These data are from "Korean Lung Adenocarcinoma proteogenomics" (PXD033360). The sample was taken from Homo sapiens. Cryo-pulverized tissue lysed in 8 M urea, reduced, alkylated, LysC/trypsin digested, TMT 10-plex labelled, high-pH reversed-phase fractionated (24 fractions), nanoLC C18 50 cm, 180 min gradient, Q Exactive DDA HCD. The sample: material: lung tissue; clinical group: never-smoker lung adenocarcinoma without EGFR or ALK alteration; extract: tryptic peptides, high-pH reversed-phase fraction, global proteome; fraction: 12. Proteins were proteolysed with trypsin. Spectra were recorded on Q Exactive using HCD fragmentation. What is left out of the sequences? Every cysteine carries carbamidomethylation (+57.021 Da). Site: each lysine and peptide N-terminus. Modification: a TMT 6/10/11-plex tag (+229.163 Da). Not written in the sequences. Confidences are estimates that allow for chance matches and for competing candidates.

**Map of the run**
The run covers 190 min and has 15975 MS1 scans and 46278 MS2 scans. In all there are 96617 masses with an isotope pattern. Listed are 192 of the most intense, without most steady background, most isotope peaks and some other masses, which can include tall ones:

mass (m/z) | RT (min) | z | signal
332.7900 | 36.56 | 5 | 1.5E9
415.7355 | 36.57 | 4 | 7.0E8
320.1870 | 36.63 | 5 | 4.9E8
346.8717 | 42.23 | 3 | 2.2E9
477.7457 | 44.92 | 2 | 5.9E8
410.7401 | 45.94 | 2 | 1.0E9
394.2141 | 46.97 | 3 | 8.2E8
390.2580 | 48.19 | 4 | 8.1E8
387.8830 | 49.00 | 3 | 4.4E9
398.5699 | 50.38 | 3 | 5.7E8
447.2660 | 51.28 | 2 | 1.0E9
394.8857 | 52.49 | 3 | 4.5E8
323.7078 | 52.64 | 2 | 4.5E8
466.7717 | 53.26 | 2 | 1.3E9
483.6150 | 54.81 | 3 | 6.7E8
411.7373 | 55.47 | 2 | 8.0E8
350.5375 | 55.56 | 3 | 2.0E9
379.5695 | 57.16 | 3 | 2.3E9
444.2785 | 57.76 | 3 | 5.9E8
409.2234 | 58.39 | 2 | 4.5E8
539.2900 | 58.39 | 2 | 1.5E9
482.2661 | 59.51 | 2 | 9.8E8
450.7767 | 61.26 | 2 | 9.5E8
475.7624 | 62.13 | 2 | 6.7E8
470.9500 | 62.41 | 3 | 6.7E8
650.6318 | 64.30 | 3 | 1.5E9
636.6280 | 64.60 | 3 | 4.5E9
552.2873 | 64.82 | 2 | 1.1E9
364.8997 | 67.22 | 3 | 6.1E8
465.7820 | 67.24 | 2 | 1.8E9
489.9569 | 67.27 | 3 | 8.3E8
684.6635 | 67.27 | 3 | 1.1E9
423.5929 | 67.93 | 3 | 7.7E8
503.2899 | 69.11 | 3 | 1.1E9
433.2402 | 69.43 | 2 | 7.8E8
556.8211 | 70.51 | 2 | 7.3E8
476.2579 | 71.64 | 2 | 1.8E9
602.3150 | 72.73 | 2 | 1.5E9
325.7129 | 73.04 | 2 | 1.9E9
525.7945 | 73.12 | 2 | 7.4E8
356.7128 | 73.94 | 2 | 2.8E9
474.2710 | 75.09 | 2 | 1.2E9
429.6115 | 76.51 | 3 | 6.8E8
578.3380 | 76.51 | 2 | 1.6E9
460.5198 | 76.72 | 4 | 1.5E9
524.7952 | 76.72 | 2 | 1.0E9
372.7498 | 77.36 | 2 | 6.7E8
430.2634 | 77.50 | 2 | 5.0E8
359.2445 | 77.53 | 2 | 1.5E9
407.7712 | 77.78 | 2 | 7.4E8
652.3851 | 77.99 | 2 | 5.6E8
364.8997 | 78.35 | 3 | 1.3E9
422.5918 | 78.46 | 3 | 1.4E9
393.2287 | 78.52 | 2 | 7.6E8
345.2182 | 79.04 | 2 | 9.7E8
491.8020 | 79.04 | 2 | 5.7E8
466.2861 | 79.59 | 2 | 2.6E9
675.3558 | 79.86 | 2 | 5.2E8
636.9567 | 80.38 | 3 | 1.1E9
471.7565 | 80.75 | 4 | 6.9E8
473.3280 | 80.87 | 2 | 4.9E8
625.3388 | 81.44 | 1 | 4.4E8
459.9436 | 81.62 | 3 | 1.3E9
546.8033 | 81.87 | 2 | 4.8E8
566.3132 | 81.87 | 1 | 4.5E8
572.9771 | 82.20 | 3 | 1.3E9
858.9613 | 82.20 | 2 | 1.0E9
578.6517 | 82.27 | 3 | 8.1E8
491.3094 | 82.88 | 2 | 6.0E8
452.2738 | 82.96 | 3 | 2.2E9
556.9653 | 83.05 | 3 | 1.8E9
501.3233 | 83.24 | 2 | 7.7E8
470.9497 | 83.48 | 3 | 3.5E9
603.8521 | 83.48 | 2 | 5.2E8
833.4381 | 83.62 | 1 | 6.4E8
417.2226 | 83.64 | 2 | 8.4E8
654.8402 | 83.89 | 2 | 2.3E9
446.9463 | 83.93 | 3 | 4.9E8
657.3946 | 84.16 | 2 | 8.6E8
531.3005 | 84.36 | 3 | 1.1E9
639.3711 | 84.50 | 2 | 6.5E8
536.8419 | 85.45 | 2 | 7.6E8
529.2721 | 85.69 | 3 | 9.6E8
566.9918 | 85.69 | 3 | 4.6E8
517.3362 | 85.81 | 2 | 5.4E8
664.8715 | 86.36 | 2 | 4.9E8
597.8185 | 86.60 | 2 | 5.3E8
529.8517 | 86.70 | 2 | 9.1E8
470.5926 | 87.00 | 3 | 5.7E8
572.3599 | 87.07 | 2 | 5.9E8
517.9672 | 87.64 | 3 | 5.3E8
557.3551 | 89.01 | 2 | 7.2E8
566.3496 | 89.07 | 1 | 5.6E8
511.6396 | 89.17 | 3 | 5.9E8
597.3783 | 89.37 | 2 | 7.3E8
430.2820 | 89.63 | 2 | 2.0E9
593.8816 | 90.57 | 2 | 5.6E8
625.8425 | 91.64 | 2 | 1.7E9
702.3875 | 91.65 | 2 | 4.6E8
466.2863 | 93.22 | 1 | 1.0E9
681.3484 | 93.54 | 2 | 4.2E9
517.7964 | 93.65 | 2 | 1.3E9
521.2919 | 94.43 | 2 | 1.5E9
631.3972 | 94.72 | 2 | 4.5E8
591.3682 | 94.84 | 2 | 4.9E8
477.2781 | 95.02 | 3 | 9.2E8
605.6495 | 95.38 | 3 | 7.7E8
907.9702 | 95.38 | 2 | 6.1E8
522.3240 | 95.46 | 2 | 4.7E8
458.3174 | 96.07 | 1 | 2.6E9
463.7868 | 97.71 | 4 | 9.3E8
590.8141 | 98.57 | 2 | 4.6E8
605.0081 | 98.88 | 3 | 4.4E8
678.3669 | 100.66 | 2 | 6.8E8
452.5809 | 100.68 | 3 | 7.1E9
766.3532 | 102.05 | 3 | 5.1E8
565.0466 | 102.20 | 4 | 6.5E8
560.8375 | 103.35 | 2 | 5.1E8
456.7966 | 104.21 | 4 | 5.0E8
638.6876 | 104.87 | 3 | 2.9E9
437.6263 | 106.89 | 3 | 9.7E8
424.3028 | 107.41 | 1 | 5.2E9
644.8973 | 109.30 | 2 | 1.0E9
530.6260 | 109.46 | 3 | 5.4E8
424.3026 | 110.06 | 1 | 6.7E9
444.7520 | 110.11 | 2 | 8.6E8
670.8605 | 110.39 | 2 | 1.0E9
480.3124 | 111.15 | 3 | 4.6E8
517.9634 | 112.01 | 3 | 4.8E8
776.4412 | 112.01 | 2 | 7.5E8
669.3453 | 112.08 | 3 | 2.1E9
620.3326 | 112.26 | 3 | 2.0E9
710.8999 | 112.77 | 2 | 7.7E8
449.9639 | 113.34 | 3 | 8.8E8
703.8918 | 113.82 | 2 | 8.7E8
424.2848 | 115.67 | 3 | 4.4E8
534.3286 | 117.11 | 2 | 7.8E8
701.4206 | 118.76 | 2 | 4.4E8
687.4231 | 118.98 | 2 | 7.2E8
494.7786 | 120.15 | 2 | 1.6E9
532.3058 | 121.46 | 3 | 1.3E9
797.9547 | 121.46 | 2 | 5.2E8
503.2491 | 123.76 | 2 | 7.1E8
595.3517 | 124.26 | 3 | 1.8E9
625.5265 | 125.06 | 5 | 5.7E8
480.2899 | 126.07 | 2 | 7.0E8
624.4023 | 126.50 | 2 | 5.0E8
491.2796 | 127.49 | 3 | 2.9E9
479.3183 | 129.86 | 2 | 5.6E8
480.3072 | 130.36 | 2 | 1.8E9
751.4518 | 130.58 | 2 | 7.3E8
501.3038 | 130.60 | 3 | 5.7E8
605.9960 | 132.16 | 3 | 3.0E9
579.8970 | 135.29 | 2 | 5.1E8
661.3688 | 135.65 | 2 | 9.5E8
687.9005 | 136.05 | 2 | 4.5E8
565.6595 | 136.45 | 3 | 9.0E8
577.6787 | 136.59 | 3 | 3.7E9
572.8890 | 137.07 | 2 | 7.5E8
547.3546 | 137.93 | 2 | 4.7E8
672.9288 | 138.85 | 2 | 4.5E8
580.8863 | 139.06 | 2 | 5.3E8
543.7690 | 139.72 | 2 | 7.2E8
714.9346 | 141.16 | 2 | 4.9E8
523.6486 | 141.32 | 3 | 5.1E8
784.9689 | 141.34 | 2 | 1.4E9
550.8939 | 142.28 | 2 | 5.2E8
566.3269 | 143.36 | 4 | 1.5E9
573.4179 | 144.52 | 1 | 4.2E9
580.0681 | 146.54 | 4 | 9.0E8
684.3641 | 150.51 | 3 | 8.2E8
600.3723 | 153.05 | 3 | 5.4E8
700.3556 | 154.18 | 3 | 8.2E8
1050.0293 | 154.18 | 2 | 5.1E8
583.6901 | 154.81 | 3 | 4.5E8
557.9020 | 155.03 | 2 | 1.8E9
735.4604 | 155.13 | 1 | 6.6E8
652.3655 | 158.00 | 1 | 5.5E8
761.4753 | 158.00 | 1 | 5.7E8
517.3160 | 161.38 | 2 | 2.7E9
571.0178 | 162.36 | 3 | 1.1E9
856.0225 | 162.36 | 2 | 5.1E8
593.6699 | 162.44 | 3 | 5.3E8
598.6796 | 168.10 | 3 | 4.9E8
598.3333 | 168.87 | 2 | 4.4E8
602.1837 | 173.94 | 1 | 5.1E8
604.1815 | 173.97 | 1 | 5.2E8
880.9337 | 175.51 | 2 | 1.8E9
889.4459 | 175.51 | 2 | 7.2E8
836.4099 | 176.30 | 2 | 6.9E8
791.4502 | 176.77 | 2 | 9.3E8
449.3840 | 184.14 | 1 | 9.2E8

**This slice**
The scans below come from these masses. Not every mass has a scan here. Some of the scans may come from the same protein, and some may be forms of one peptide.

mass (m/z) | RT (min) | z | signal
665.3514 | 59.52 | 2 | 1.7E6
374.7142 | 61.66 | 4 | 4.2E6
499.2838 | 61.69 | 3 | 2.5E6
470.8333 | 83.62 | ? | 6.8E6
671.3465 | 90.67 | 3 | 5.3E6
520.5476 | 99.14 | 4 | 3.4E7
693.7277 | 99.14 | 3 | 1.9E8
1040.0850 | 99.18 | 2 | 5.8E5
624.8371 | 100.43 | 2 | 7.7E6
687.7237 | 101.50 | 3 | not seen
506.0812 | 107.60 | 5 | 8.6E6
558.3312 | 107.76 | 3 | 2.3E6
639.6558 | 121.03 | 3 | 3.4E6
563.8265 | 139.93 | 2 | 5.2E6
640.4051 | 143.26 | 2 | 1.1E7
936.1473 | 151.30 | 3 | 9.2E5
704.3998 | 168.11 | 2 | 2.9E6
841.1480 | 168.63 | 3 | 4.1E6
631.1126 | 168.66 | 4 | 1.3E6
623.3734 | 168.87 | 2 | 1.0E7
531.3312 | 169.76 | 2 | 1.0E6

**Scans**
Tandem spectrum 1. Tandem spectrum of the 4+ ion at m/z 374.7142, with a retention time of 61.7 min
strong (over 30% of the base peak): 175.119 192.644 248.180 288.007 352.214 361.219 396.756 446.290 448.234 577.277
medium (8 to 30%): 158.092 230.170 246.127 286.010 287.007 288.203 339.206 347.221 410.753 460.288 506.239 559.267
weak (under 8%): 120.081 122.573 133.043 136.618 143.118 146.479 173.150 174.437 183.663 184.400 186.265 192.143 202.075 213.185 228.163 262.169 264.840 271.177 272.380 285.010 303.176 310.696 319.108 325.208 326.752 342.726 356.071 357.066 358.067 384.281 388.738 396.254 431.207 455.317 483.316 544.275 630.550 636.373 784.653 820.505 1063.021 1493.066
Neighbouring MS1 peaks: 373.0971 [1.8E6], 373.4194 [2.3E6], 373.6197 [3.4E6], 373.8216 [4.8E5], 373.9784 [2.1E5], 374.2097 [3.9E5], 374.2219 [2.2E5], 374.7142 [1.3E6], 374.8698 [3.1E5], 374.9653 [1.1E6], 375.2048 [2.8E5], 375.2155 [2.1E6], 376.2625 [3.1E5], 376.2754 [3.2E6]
Top candidate: HRPTVVECLR
Confidence in the match: 0.99
Alternative assignments: -
Protein: AP-1 complex subunit gamma-like 2 (AP1G2, O75843)
Explained peaks:
mz,ion
175.12,y1
288.20,y2
448.23,y3
577.28,y4
262.17,b2++
310.70,b3++
361.22,b4++
820.51,b5
410.75,b5++
460.29,b6++
158.09,y1-NH3
271.18,y2-NH3
431.21,y3-NH3
559.27,y4-H2O
352.21,b4-H2O++
133.04,immonium C(cam)
230.17,intact tag

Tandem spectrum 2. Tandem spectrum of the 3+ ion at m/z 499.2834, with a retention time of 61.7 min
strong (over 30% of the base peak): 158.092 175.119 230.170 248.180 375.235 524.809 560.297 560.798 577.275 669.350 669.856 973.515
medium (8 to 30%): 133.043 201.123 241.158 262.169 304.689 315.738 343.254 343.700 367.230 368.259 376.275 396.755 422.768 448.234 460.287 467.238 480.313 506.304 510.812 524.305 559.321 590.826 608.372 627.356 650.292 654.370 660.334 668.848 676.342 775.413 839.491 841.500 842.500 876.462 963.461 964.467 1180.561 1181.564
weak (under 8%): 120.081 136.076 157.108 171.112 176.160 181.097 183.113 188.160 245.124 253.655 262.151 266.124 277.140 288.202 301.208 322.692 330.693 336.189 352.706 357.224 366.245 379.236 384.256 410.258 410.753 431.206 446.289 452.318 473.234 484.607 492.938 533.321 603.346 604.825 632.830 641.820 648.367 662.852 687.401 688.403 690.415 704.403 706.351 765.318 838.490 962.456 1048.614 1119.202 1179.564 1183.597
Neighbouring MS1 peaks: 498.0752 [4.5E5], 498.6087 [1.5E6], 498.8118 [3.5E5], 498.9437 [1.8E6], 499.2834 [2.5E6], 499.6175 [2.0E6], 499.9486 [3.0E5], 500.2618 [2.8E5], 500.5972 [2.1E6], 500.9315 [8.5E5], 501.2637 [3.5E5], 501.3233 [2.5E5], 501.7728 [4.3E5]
Same neutral mass as scan 1, in a different charge state and at about the same time. Recurring here: scan 1's b2++, b5++, b6++, y1, y2, y3 and y4.
Top candidate: HRPTVVECLR
Confidence in the match: 0.99
Alternative assignments: -
Protein: AP-1 complex subunit gamma-like 2 (AP1G2, O75843)
Explained peaks:
mz,ion
175.12,y1
288.20,y2
448.23,y3
577.28,y4
676.34,y5
775.41,y6
876.46,y7
973.52,y8
367.23,b1
262.17,b2++
410.75,b5++
460.29,b6++
1048.61,b7
524.81,b7++
604.83,b8++
157.11,y1-H2O
158.09,y1-NH3
431.21,y3-NH3
506.30,b2-NH3
253.66,b2-NH3++
704.40,b4-NH3
352.71,b4-NH3++
133.04,immonium C(cam)
230.17,intact tag

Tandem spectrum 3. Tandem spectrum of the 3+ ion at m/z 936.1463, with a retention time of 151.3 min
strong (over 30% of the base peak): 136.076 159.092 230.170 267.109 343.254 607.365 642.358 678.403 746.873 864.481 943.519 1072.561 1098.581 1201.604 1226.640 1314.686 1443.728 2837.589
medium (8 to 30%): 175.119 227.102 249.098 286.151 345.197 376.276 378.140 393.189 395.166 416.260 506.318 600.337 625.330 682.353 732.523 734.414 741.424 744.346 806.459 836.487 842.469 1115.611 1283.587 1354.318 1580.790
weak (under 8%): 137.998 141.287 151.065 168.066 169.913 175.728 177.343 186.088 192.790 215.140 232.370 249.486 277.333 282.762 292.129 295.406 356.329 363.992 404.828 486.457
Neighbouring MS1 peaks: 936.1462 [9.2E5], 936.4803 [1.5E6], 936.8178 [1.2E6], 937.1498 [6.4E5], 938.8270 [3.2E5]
Top candidate: LYTAWAYQHELEETTVPEIQR
Confidence in the match: 0.99
Alternative assignments: -
Protein: Pre-mRNA-splicing factor ATP-dependent RNA helicase DHX16 (DHX16, O60231)
Explained peaks:
mz,ion
175.12,y1
416.26,y3
642.36,y5
741.42,y6
842.47,y7
943.52,y8
1072.56,y9
1201.60,y10
1314.69,y11
1443.73,y12
1580.79,y13
343.25,b1
506.32,b2
607.37,b3
678.40,b4
864.48,b5
1098.58,b7
1226.64,b8
682.35,b9++
746.87,b10++
286.15,y2-NH3
625.33,y5-NH3
836.49,a5
227.10,int. PE
249.10,int. HE-H2O
267.11,int. HE
292.13,int. YQ
395.17,int. QHE
136.08,immonium Y
159.09,immonium W
230.17,intact tag

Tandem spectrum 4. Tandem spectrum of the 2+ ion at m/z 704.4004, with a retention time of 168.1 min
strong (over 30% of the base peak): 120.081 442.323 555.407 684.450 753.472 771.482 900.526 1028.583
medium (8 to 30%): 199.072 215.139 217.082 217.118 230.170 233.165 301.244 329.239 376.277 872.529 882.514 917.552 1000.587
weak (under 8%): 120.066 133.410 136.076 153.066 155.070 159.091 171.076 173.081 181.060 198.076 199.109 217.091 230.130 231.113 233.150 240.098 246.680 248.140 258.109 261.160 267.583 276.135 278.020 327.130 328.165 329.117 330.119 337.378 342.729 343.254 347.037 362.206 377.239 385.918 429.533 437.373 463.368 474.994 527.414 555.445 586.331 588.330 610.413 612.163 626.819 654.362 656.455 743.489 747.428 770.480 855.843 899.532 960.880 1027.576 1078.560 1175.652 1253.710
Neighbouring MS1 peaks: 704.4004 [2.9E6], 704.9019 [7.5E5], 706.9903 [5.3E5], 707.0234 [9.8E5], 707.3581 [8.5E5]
Top candidate: VLLESEQFLT
Confidence in the match: 0.99
Alternative assignments: -
Protein: Signal recognition particle 14 kDa protein (SRP14, P37108)
Explained peaks:
mz,ion
120.07,y1
233.15,y2
329.24,b1
442.32,b2
555.41,b3
684.45,b4
771.48,b5
900.53,b6
1028.58,b7
1175.65,b8
215.14,y2-H2O
362.21,y3-H2O
753.47,b5-H2O
882.51,b6-H2O
301.24,a1
527.41,a3
656.46,a4
743.49,a5
872.53,a6
1000.59,a7
199.07,int. ES-H2O
217.08,int. ES
233.17,int. FL-CO
240.10,int. EQ-H2O
248.14,int. QF-CO
258.11,int. EQ
261.16,int. FL
276.14,int. QF
120.08,immonium F
230.17,intact tag

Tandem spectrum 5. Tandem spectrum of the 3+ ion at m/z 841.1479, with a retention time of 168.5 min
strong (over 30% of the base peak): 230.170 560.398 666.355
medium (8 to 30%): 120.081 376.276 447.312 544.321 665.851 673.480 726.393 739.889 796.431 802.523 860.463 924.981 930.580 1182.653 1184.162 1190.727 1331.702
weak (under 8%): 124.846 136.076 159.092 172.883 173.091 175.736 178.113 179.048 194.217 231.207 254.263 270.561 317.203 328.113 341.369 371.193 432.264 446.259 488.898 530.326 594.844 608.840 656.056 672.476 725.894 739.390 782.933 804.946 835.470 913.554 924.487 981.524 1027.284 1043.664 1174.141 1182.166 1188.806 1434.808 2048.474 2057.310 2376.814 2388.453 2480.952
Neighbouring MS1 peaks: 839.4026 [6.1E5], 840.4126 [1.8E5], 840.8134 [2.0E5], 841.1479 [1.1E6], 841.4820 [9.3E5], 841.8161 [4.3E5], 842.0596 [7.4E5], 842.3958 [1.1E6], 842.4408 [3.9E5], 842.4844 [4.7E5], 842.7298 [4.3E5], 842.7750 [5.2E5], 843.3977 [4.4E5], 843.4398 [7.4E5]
Top candidate: SCGKPVEDFIQELLAK
Confidence in the match: 0.99
Alternative assignments: -
Protein: Protein phosphatase 1 regulatory subunit 14A (PPP1R14A, Q96A00)
Explained peaks:
mz,ion
376.28,y1
447.31,y2
560.40,y3
673.48,y4
802.52,y5
930.58,y6
1043.66,y7
1190.73,y8
1434.81,y10
317.20,b1
446.26,b4++
544.32,b6++
608.84,b7++
1331.70,b8
666.36,b8++
739.89,b9++
796.43,b10++
860.46,b11++
924.98,b12++
981.52,b13++
913.55,y6-NH3
835.47,prec-NH3+++
371.19,int. IQE
120.08,immonium F
230.17,intact tag

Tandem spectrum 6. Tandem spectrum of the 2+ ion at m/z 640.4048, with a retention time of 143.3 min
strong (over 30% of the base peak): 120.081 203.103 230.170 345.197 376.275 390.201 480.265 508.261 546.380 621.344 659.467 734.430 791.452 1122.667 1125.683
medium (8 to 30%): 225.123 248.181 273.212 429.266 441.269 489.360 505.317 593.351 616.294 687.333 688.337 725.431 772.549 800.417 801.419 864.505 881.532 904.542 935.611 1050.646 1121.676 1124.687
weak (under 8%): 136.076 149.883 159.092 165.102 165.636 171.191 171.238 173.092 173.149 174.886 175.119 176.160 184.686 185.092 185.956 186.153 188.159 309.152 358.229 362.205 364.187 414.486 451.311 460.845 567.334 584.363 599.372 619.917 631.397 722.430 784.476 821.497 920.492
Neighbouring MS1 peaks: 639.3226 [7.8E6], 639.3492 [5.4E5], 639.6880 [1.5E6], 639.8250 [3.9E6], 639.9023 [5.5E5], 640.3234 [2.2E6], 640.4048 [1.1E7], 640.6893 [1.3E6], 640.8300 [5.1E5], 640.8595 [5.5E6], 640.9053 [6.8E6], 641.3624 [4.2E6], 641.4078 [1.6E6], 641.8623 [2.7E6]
Top candidate: DYILGLK
Confidence in the match: 0.95
Alternative assignments: DYLLGIK - 0.05
Protein: Small ribosomal subunit protein uS4 (RPS9, P46781) (or a close relative)
Explained peaks (top candidate):
mz,ion
376.28,y1
489.36,y2
546.38,y3
659.47,y4
772.55,y5
935.61,y6
345.20,b1
508.26,b2
621.34,b3
734.43,b4
791.45,b5
904.54,b6
480.27,a2
593.35,a3
631.40,prec-H2O++
136.08,immonium Y
230.17,intact tag

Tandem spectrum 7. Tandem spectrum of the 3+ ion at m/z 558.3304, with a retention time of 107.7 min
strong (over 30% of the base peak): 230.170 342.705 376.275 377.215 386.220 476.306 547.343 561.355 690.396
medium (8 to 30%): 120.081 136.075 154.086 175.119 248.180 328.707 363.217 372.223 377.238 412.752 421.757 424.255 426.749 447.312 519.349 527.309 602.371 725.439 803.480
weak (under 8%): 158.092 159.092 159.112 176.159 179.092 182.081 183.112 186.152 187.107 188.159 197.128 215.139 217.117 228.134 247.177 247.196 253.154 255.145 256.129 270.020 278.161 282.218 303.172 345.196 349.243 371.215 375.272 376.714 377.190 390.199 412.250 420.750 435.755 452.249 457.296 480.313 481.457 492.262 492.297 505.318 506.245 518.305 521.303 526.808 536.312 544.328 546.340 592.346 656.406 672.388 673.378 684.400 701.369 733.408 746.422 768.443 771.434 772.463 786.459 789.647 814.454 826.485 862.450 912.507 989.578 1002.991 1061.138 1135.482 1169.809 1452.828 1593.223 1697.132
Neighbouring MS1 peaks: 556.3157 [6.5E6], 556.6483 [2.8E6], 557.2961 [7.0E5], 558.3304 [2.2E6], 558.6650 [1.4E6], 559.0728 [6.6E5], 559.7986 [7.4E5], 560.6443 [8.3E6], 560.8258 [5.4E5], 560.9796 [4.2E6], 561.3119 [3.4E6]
Top candidate: FVAHSVLENAK
Confidence in the match: 0.99
Alternative assignments: -
Protein: TNF receptor-associated factor 5 (TRAF5, O00463)
Explained peaks:
mz,ion
376.28,y1
447.31,y2
561.36,y3
690.40,y4
803.48,y5
989.58,y7
377.24,b1
476.31,b2
547.34,b3
684.40,b4
342.71,b4++
771.43,b5
386.22,b5++
435.76,b6++
492.30,b7++
544.33,y3-NH3
672.39,y4-H2O
673.38,y4-NH3
786.46,y5-NH3
377.22,b5-H2O++
426.75,b6-H2O++
349.24,a1
519.35,a3
656.41,a4
159.11,int. SV-CO
187.11,int. SV
120.08,immonium F
230.17,intact tag

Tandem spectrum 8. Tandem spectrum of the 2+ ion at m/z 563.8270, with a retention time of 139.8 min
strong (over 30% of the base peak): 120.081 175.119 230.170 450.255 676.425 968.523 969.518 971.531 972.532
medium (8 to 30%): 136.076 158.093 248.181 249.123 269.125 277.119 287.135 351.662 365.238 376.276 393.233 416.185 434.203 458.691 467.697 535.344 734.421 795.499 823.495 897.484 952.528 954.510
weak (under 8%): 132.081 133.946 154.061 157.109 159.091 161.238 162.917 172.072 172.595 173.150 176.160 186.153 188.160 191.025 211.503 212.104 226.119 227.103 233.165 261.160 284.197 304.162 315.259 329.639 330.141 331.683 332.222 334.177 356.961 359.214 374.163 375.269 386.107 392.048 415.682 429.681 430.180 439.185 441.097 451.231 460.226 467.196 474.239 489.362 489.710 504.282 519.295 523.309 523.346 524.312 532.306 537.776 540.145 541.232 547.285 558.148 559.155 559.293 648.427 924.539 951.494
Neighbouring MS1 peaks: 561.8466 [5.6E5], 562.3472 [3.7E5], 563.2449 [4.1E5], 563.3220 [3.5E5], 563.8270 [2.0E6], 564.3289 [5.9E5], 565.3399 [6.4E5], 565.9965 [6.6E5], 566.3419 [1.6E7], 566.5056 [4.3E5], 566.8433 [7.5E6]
Top candidate: YGLLFER
Confidence in the match: 0.90
Alternative assignments: -
Protein: Anaphase-promoting complex subunit 1 (ANAPC1, Q9H1A4)
Explained peaks:
mz,ion
175.12,y1
304.16,y2
451.23,y3
734.42,y6
393.23,b1
450.26,b2
676.43,b4
823.50,b5
952.53,b6
157.11,y1-H2O
158.09,y1-NH3
287.14,y2-NH3
434.20,y3-NH3
547.29,y4-NH3
365.24,a1
535.34,a3
648.43,a4
795.50,a5
924.54,a6
233.17,int. LF-CO
249.12,int. FE-CO
261.16,int. LF
277.12,int. FE
284.20,int. GLL
120.08,immonium F
136.08,immonium Y
230.17,intact tag

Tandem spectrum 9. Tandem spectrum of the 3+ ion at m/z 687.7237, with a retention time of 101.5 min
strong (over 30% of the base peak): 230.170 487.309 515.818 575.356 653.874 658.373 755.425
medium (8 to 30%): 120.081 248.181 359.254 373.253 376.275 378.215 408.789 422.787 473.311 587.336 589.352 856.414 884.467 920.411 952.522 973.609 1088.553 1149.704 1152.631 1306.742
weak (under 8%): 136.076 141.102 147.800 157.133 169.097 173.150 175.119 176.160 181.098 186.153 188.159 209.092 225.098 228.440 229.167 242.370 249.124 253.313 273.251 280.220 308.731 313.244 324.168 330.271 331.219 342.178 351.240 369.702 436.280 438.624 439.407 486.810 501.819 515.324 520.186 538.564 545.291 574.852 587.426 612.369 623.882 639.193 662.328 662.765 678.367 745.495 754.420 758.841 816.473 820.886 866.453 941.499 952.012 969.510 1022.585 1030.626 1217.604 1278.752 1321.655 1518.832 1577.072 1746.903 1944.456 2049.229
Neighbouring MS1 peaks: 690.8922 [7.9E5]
Top candidate: KGTVEGFEPAD(-h2o)NK
Confidence in the match: 0.90
Alternative assignments: -
Protein: Signal recognition particle 14 kDa protein (SRP14, P37108)
Explained peaks:
mz,ion
376.28,y1
587.34,y3
658.37,y4
755.43,y5
378.22,y5++
884.47,y6
1088.55,y8
1217.60,y9
587.43,b1
745.50,b3
373.25,b3++
422.79,b4++
973.61,b5
487.31,b5++
1030.63,b6
515.82,b6++
589.35,b7++
1306.74,b8
653.87,b8++
369.70,y5-NH3++
866.45,y6-H2O
1278.75,a8
141.10,int. PA-CO
169.10,int. PA
120.08,immonium F
230.17,intact tag

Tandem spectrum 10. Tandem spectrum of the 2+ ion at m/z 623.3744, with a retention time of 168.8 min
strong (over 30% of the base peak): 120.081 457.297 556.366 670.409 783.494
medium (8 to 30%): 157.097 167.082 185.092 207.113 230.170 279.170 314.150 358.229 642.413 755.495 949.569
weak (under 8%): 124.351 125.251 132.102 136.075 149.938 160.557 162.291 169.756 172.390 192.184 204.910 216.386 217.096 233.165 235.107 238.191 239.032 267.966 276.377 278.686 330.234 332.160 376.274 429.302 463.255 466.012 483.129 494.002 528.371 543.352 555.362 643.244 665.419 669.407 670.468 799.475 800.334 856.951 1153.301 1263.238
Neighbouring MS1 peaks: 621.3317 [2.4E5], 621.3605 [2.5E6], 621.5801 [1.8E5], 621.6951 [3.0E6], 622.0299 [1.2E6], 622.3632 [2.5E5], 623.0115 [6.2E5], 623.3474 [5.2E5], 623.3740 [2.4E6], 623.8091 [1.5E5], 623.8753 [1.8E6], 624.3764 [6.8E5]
Top candidate: QVVNIPSFI
Confidence in the match: 0.99
Alternative assignments: -
Protein: Small ribosomal subunit protein uS4 (RPS9, P46781)
Explained peaks:
mz,ion
132.10,y1
279.17,y2
463.26,y4
358.23,b1
457.30,b2
556.37,b3
670.41,b4
783.49,b5
949.57,b7-H2O
330.23,a1
429.30,a2
528.37,a3
642.41,a4
755.50,a5
157.10,int. PS-CO
167.08,int. PS-H2O
185.09,int. PS
207.11,int. SF-CO
217.10,int. SF-H2O
235.11,int. SF
314.15,int. PSF-H2O
332.16,int. PSF
120.08,immonium F
230.17,intact tag

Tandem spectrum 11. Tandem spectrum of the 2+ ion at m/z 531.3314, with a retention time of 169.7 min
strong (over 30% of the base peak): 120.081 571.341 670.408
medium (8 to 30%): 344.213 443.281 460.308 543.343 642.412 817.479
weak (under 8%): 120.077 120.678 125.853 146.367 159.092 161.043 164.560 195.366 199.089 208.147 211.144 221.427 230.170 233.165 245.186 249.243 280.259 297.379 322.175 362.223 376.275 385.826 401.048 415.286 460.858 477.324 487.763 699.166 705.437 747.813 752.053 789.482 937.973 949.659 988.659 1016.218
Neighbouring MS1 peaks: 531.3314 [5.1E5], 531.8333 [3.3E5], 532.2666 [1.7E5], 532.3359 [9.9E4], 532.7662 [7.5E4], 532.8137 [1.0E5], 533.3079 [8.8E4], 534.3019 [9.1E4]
Top candidate: NVQVFLI
Confidence in the match: 0.85
Alternative assignments: -
Protein: Phosphoserine phosphatase (PSPH, P78330) (or a close relative)
Explained peaks:
mz,ion
245.19,y2
344.21,b1
443.28,b2
571.34,b3
670.41,b4
817.48,b5
415.29,a2
543.34,a3
642.41,a4
789.48,a5
120.08,immonium F
230.17,intact tag

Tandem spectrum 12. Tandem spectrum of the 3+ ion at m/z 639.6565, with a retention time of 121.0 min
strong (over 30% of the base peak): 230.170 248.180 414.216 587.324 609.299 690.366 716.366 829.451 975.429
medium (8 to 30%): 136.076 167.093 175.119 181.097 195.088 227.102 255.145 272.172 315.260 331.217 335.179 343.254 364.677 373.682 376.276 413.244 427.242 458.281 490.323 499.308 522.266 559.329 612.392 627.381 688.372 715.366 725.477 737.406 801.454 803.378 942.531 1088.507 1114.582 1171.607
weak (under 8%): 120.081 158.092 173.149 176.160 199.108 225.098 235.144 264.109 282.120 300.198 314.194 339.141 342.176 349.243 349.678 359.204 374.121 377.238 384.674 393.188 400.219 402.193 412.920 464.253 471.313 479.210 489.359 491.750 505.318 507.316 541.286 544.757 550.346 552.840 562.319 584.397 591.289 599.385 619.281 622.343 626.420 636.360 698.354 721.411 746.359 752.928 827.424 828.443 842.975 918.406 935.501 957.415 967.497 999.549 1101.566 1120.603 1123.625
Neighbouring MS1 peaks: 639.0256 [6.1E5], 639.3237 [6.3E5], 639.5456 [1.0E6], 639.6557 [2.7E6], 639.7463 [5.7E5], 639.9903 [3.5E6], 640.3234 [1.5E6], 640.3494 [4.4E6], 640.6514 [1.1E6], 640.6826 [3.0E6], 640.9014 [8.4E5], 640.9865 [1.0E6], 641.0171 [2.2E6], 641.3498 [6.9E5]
Top candidate: IDEELLGDGHSYSPR
Confidence in the match: 0.99
Alternative assignments: -
Protein: Proteasome subunit beta type-4 (PSMB4, P28070)
Explained peaks:
mz,ion
175.12,y1
272.17,y2
359.20,y3
522.27,y4
609.30,y5
746.36,y6
373.68,y6++
803.38,y7
402.19,y7++
918.41,y8
975.43,y9
1088.51,y10
544.76,y10++
343.25,b1
458.28,b2
587.32,b3
716.37,b4
829.45,b5
942.53,b6
999.55,b7
1114.58,b8
1171.61,b9
698.35,b11++
158.09,y1-NH3
255.15,y2-NH3
342.18,y3-NH3
591.29,y5-H2O
364.68,y6-H2O++
393.19,y7-H2O++
957.42,y9-H2O
479.21,y9-H2O++
315.26,a1
559.33,a3
688.37,a4
801.45,a5
167.09,int. GH-CO
195.09,int. GH
225.10,int. HS
264.11,int. GHS-H2O
282.12,int. GHS
374.12,int. DEE
136.08,immonium Y
230.17,intact tag

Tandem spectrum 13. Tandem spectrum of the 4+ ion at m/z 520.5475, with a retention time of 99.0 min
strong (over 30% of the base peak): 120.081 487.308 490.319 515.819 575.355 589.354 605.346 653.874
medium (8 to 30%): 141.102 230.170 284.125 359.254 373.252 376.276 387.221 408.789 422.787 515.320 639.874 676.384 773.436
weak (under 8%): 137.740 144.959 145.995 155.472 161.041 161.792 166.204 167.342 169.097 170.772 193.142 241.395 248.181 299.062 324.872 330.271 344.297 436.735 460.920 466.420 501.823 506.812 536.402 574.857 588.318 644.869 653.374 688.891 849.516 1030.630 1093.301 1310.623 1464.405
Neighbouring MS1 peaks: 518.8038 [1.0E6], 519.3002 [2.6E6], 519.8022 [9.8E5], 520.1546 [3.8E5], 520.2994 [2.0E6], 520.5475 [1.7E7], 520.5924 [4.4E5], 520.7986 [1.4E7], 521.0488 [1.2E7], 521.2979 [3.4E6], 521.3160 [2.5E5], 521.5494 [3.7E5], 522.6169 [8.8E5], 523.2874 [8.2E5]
Against scan 9, the neutral mass is about 18.01 Da heavier. Shared peaks include scan 9's b3++, b4++, b5++, b6, b6++, b7++, b8++ and y1. Shifted by that mass, divided by the ion's charge: scan 9's y3 to 605.35, y4 to 676.38, y5 to 773.44, y5++ to 387.22.
Top candidate: KGTVEGFEPADNK
Confidence in the match: 0.99
Alternative assignments: -
Protein: Signal recognition particle 14 kDa protein (SRP14, P37108)
Explained peaks:
mz,ion
376.28,y1
490.32,y2
605.35,y3
676.38,y4
773.44,y5
387.22,y5++
373.25,b3++
422.79,b4++
487.31,b5++
1030.63,b6
515.82,b6++
589.35,b7++
653.87,b8++
588.32,y3-NH3
506.81,b6-H2O++
644.87,b8-H2O++
141.10,int. PA-CO
169.10,int. PA
284.13,int. PAD
120.08,immonium F
230.17,intact tag

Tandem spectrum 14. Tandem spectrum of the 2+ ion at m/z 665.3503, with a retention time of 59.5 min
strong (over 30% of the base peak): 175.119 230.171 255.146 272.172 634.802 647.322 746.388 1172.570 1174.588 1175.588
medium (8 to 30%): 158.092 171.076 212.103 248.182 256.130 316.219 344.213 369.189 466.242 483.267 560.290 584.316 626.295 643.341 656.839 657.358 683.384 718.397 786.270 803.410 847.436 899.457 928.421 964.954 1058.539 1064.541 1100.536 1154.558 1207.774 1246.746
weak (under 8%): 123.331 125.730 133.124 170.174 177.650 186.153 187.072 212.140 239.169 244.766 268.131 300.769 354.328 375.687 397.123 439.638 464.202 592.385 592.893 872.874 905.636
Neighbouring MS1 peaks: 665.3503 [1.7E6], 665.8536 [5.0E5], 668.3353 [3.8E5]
Top candidate: NSESVTPNPR
Confidence in the match: 0.99
Alternative assignments: -
Protein: DET1 homolog (DET1, Q7L5Y6)
Explained peaks:
mz,ion
175.12,y1
272.17,y2
483.27,y4
584.32,y5
683.38,y6
899.46,y8
344.21,b1
560.29,b3
647.32,b4
746.39,b5
847.44,b6
1058.54,b8
158.09,y1-NH3
255.15,y2-NH3
369.19,y3-NH3
466.24,y4-NH3
316.22,a1
718.40,a5
656.84,prec-NH3++
212.10,int. PN
230.17,intact tag

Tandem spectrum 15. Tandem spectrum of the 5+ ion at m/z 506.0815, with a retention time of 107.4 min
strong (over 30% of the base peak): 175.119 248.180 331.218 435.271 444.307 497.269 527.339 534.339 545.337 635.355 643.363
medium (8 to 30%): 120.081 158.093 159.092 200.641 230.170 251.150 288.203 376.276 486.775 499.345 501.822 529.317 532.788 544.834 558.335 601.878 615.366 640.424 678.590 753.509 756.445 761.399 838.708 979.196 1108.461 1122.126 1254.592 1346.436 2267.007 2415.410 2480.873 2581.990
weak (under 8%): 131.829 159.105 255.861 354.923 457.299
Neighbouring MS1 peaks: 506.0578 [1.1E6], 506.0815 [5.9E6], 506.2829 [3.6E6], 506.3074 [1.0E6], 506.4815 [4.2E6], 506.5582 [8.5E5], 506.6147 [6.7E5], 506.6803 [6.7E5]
Top candidate: TPVLLHDHDERLHEAVFLR
Confidence in the match: 0.99
Alternative assignments: -
Protein: Aminoacylase-1 (ACY1, Q03154)
Explained peaks:
mz,ion
175.12,y1
288.20,y2
435.27,y3
534.34,y4
635.36,y10++
761.40,y12++
331.22,b1
527.34,b3
640.42,b4
753.51,b5
158.09,y1-NH3
499.35,a3
120.08,immonium F
230.17,intact tag

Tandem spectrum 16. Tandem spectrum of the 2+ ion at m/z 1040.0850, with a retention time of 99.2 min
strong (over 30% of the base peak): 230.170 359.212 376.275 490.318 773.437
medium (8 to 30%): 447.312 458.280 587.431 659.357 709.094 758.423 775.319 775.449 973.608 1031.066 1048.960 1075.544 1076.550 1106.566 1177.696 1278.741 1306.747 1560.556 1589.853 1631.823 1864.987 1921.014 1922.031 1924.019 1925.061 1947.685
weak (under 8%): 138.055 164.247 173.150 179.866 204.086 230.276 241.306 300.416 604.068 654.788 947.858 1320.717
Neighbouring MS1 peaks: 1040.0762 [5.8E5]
The same neutral mass as scan 13, in a different charge state and at about the same time. The peaks in common include scan 13's y1, y2 and y5.
Top candidate: KGTVEGFEPADNK
Confidence in the match: 0.99
Alternative assignments: -
Protein: Signal recognition particle 14 kDa protein (SRP14, P37108)
Explained peaks:
mz,ion
376.28,y1
490.32,y2
773.44,y5
1106.57,y8
587.43,b1
973.61,b5
1177.70,b7
1306.75,b8
1589.85,b11
659.36,y4-NH3
1278.74,a8
230.17,intact tag

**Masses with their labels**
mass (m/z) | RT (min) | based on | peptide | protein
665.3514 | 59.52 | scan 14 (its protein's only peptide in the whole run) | NSESVTPNPR | DET1 (rests on one peptide)
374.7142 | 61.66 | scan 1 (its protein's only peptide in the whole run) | HRPTVVECLR | AP1G2 (rests on one peptide)
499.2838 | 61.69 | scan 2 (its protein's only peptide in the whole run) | HRPTVVECLR | AP1G2 (rests on one peptide)
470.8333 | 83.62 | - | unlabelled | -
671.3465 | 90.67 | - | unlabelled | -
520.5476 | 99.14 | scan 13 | KGTVEGFEPADNK | SRP14
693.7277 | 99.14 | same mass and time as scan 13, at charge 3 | KGTVEGFEPADNK | SRP14
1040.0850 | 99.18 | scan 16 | KGTVEGFEPADNK | SRP14
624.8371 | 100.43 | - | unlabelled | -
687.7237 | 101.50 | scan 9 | KGTVEGFEPAD(-h2o)NK | SRP14
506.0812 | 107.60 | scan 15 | TPVLLHDHDERLHEAVFLR | ACY1
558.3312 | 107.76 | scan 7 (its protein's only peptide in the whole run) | FVAHSVLENAK | TRAF5 (rests on one peptide)
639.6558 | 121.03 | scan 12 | IDEELLGDGHSYSPR | PSMB4
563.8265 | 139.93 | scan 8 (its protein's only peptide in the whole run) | YGLLFER | ANAPC1 (rests on one peptide)
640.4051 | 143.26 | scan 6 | DYILGLK | RPS9 (or a close relative)
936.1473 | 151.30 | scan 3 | LYTAWAYQHELEETTVPEIQR | DHX16
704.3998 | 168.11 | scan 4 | VLLESEQFLT | SRP14
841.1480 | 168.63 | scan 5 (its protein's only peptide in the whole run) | SCGKPVEDFIQELLAK | PPP1R14A (rests on one peptide)
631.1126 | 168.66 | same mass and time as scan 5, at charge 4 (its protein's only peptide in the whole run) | SCGKPVEDFIQELLAK | PPP1R14A (rests on one peptide)
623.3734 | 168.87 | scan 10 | QVVNIPSFI | RPS9
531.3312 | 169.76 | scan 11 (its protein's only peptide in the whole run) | NVQVFLI | PSPH (or a close relative) (rests on one peptide)

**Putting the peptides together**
- Scans 4, 9, 13 and 16: 2 peptides of Signal recognition particle 14 kDa protein (SRP14, P37108). These scans cover residues 2-11 and 43-55 of its 136 residues.
- Scans 6 and 10: 2 peptides of Small ribosomal subunit protein uS4 (RPS9, P46781). These scans cover residues 95-101 and 140-148 of its 194 residues. 1 of the peptides could also come from a close relative.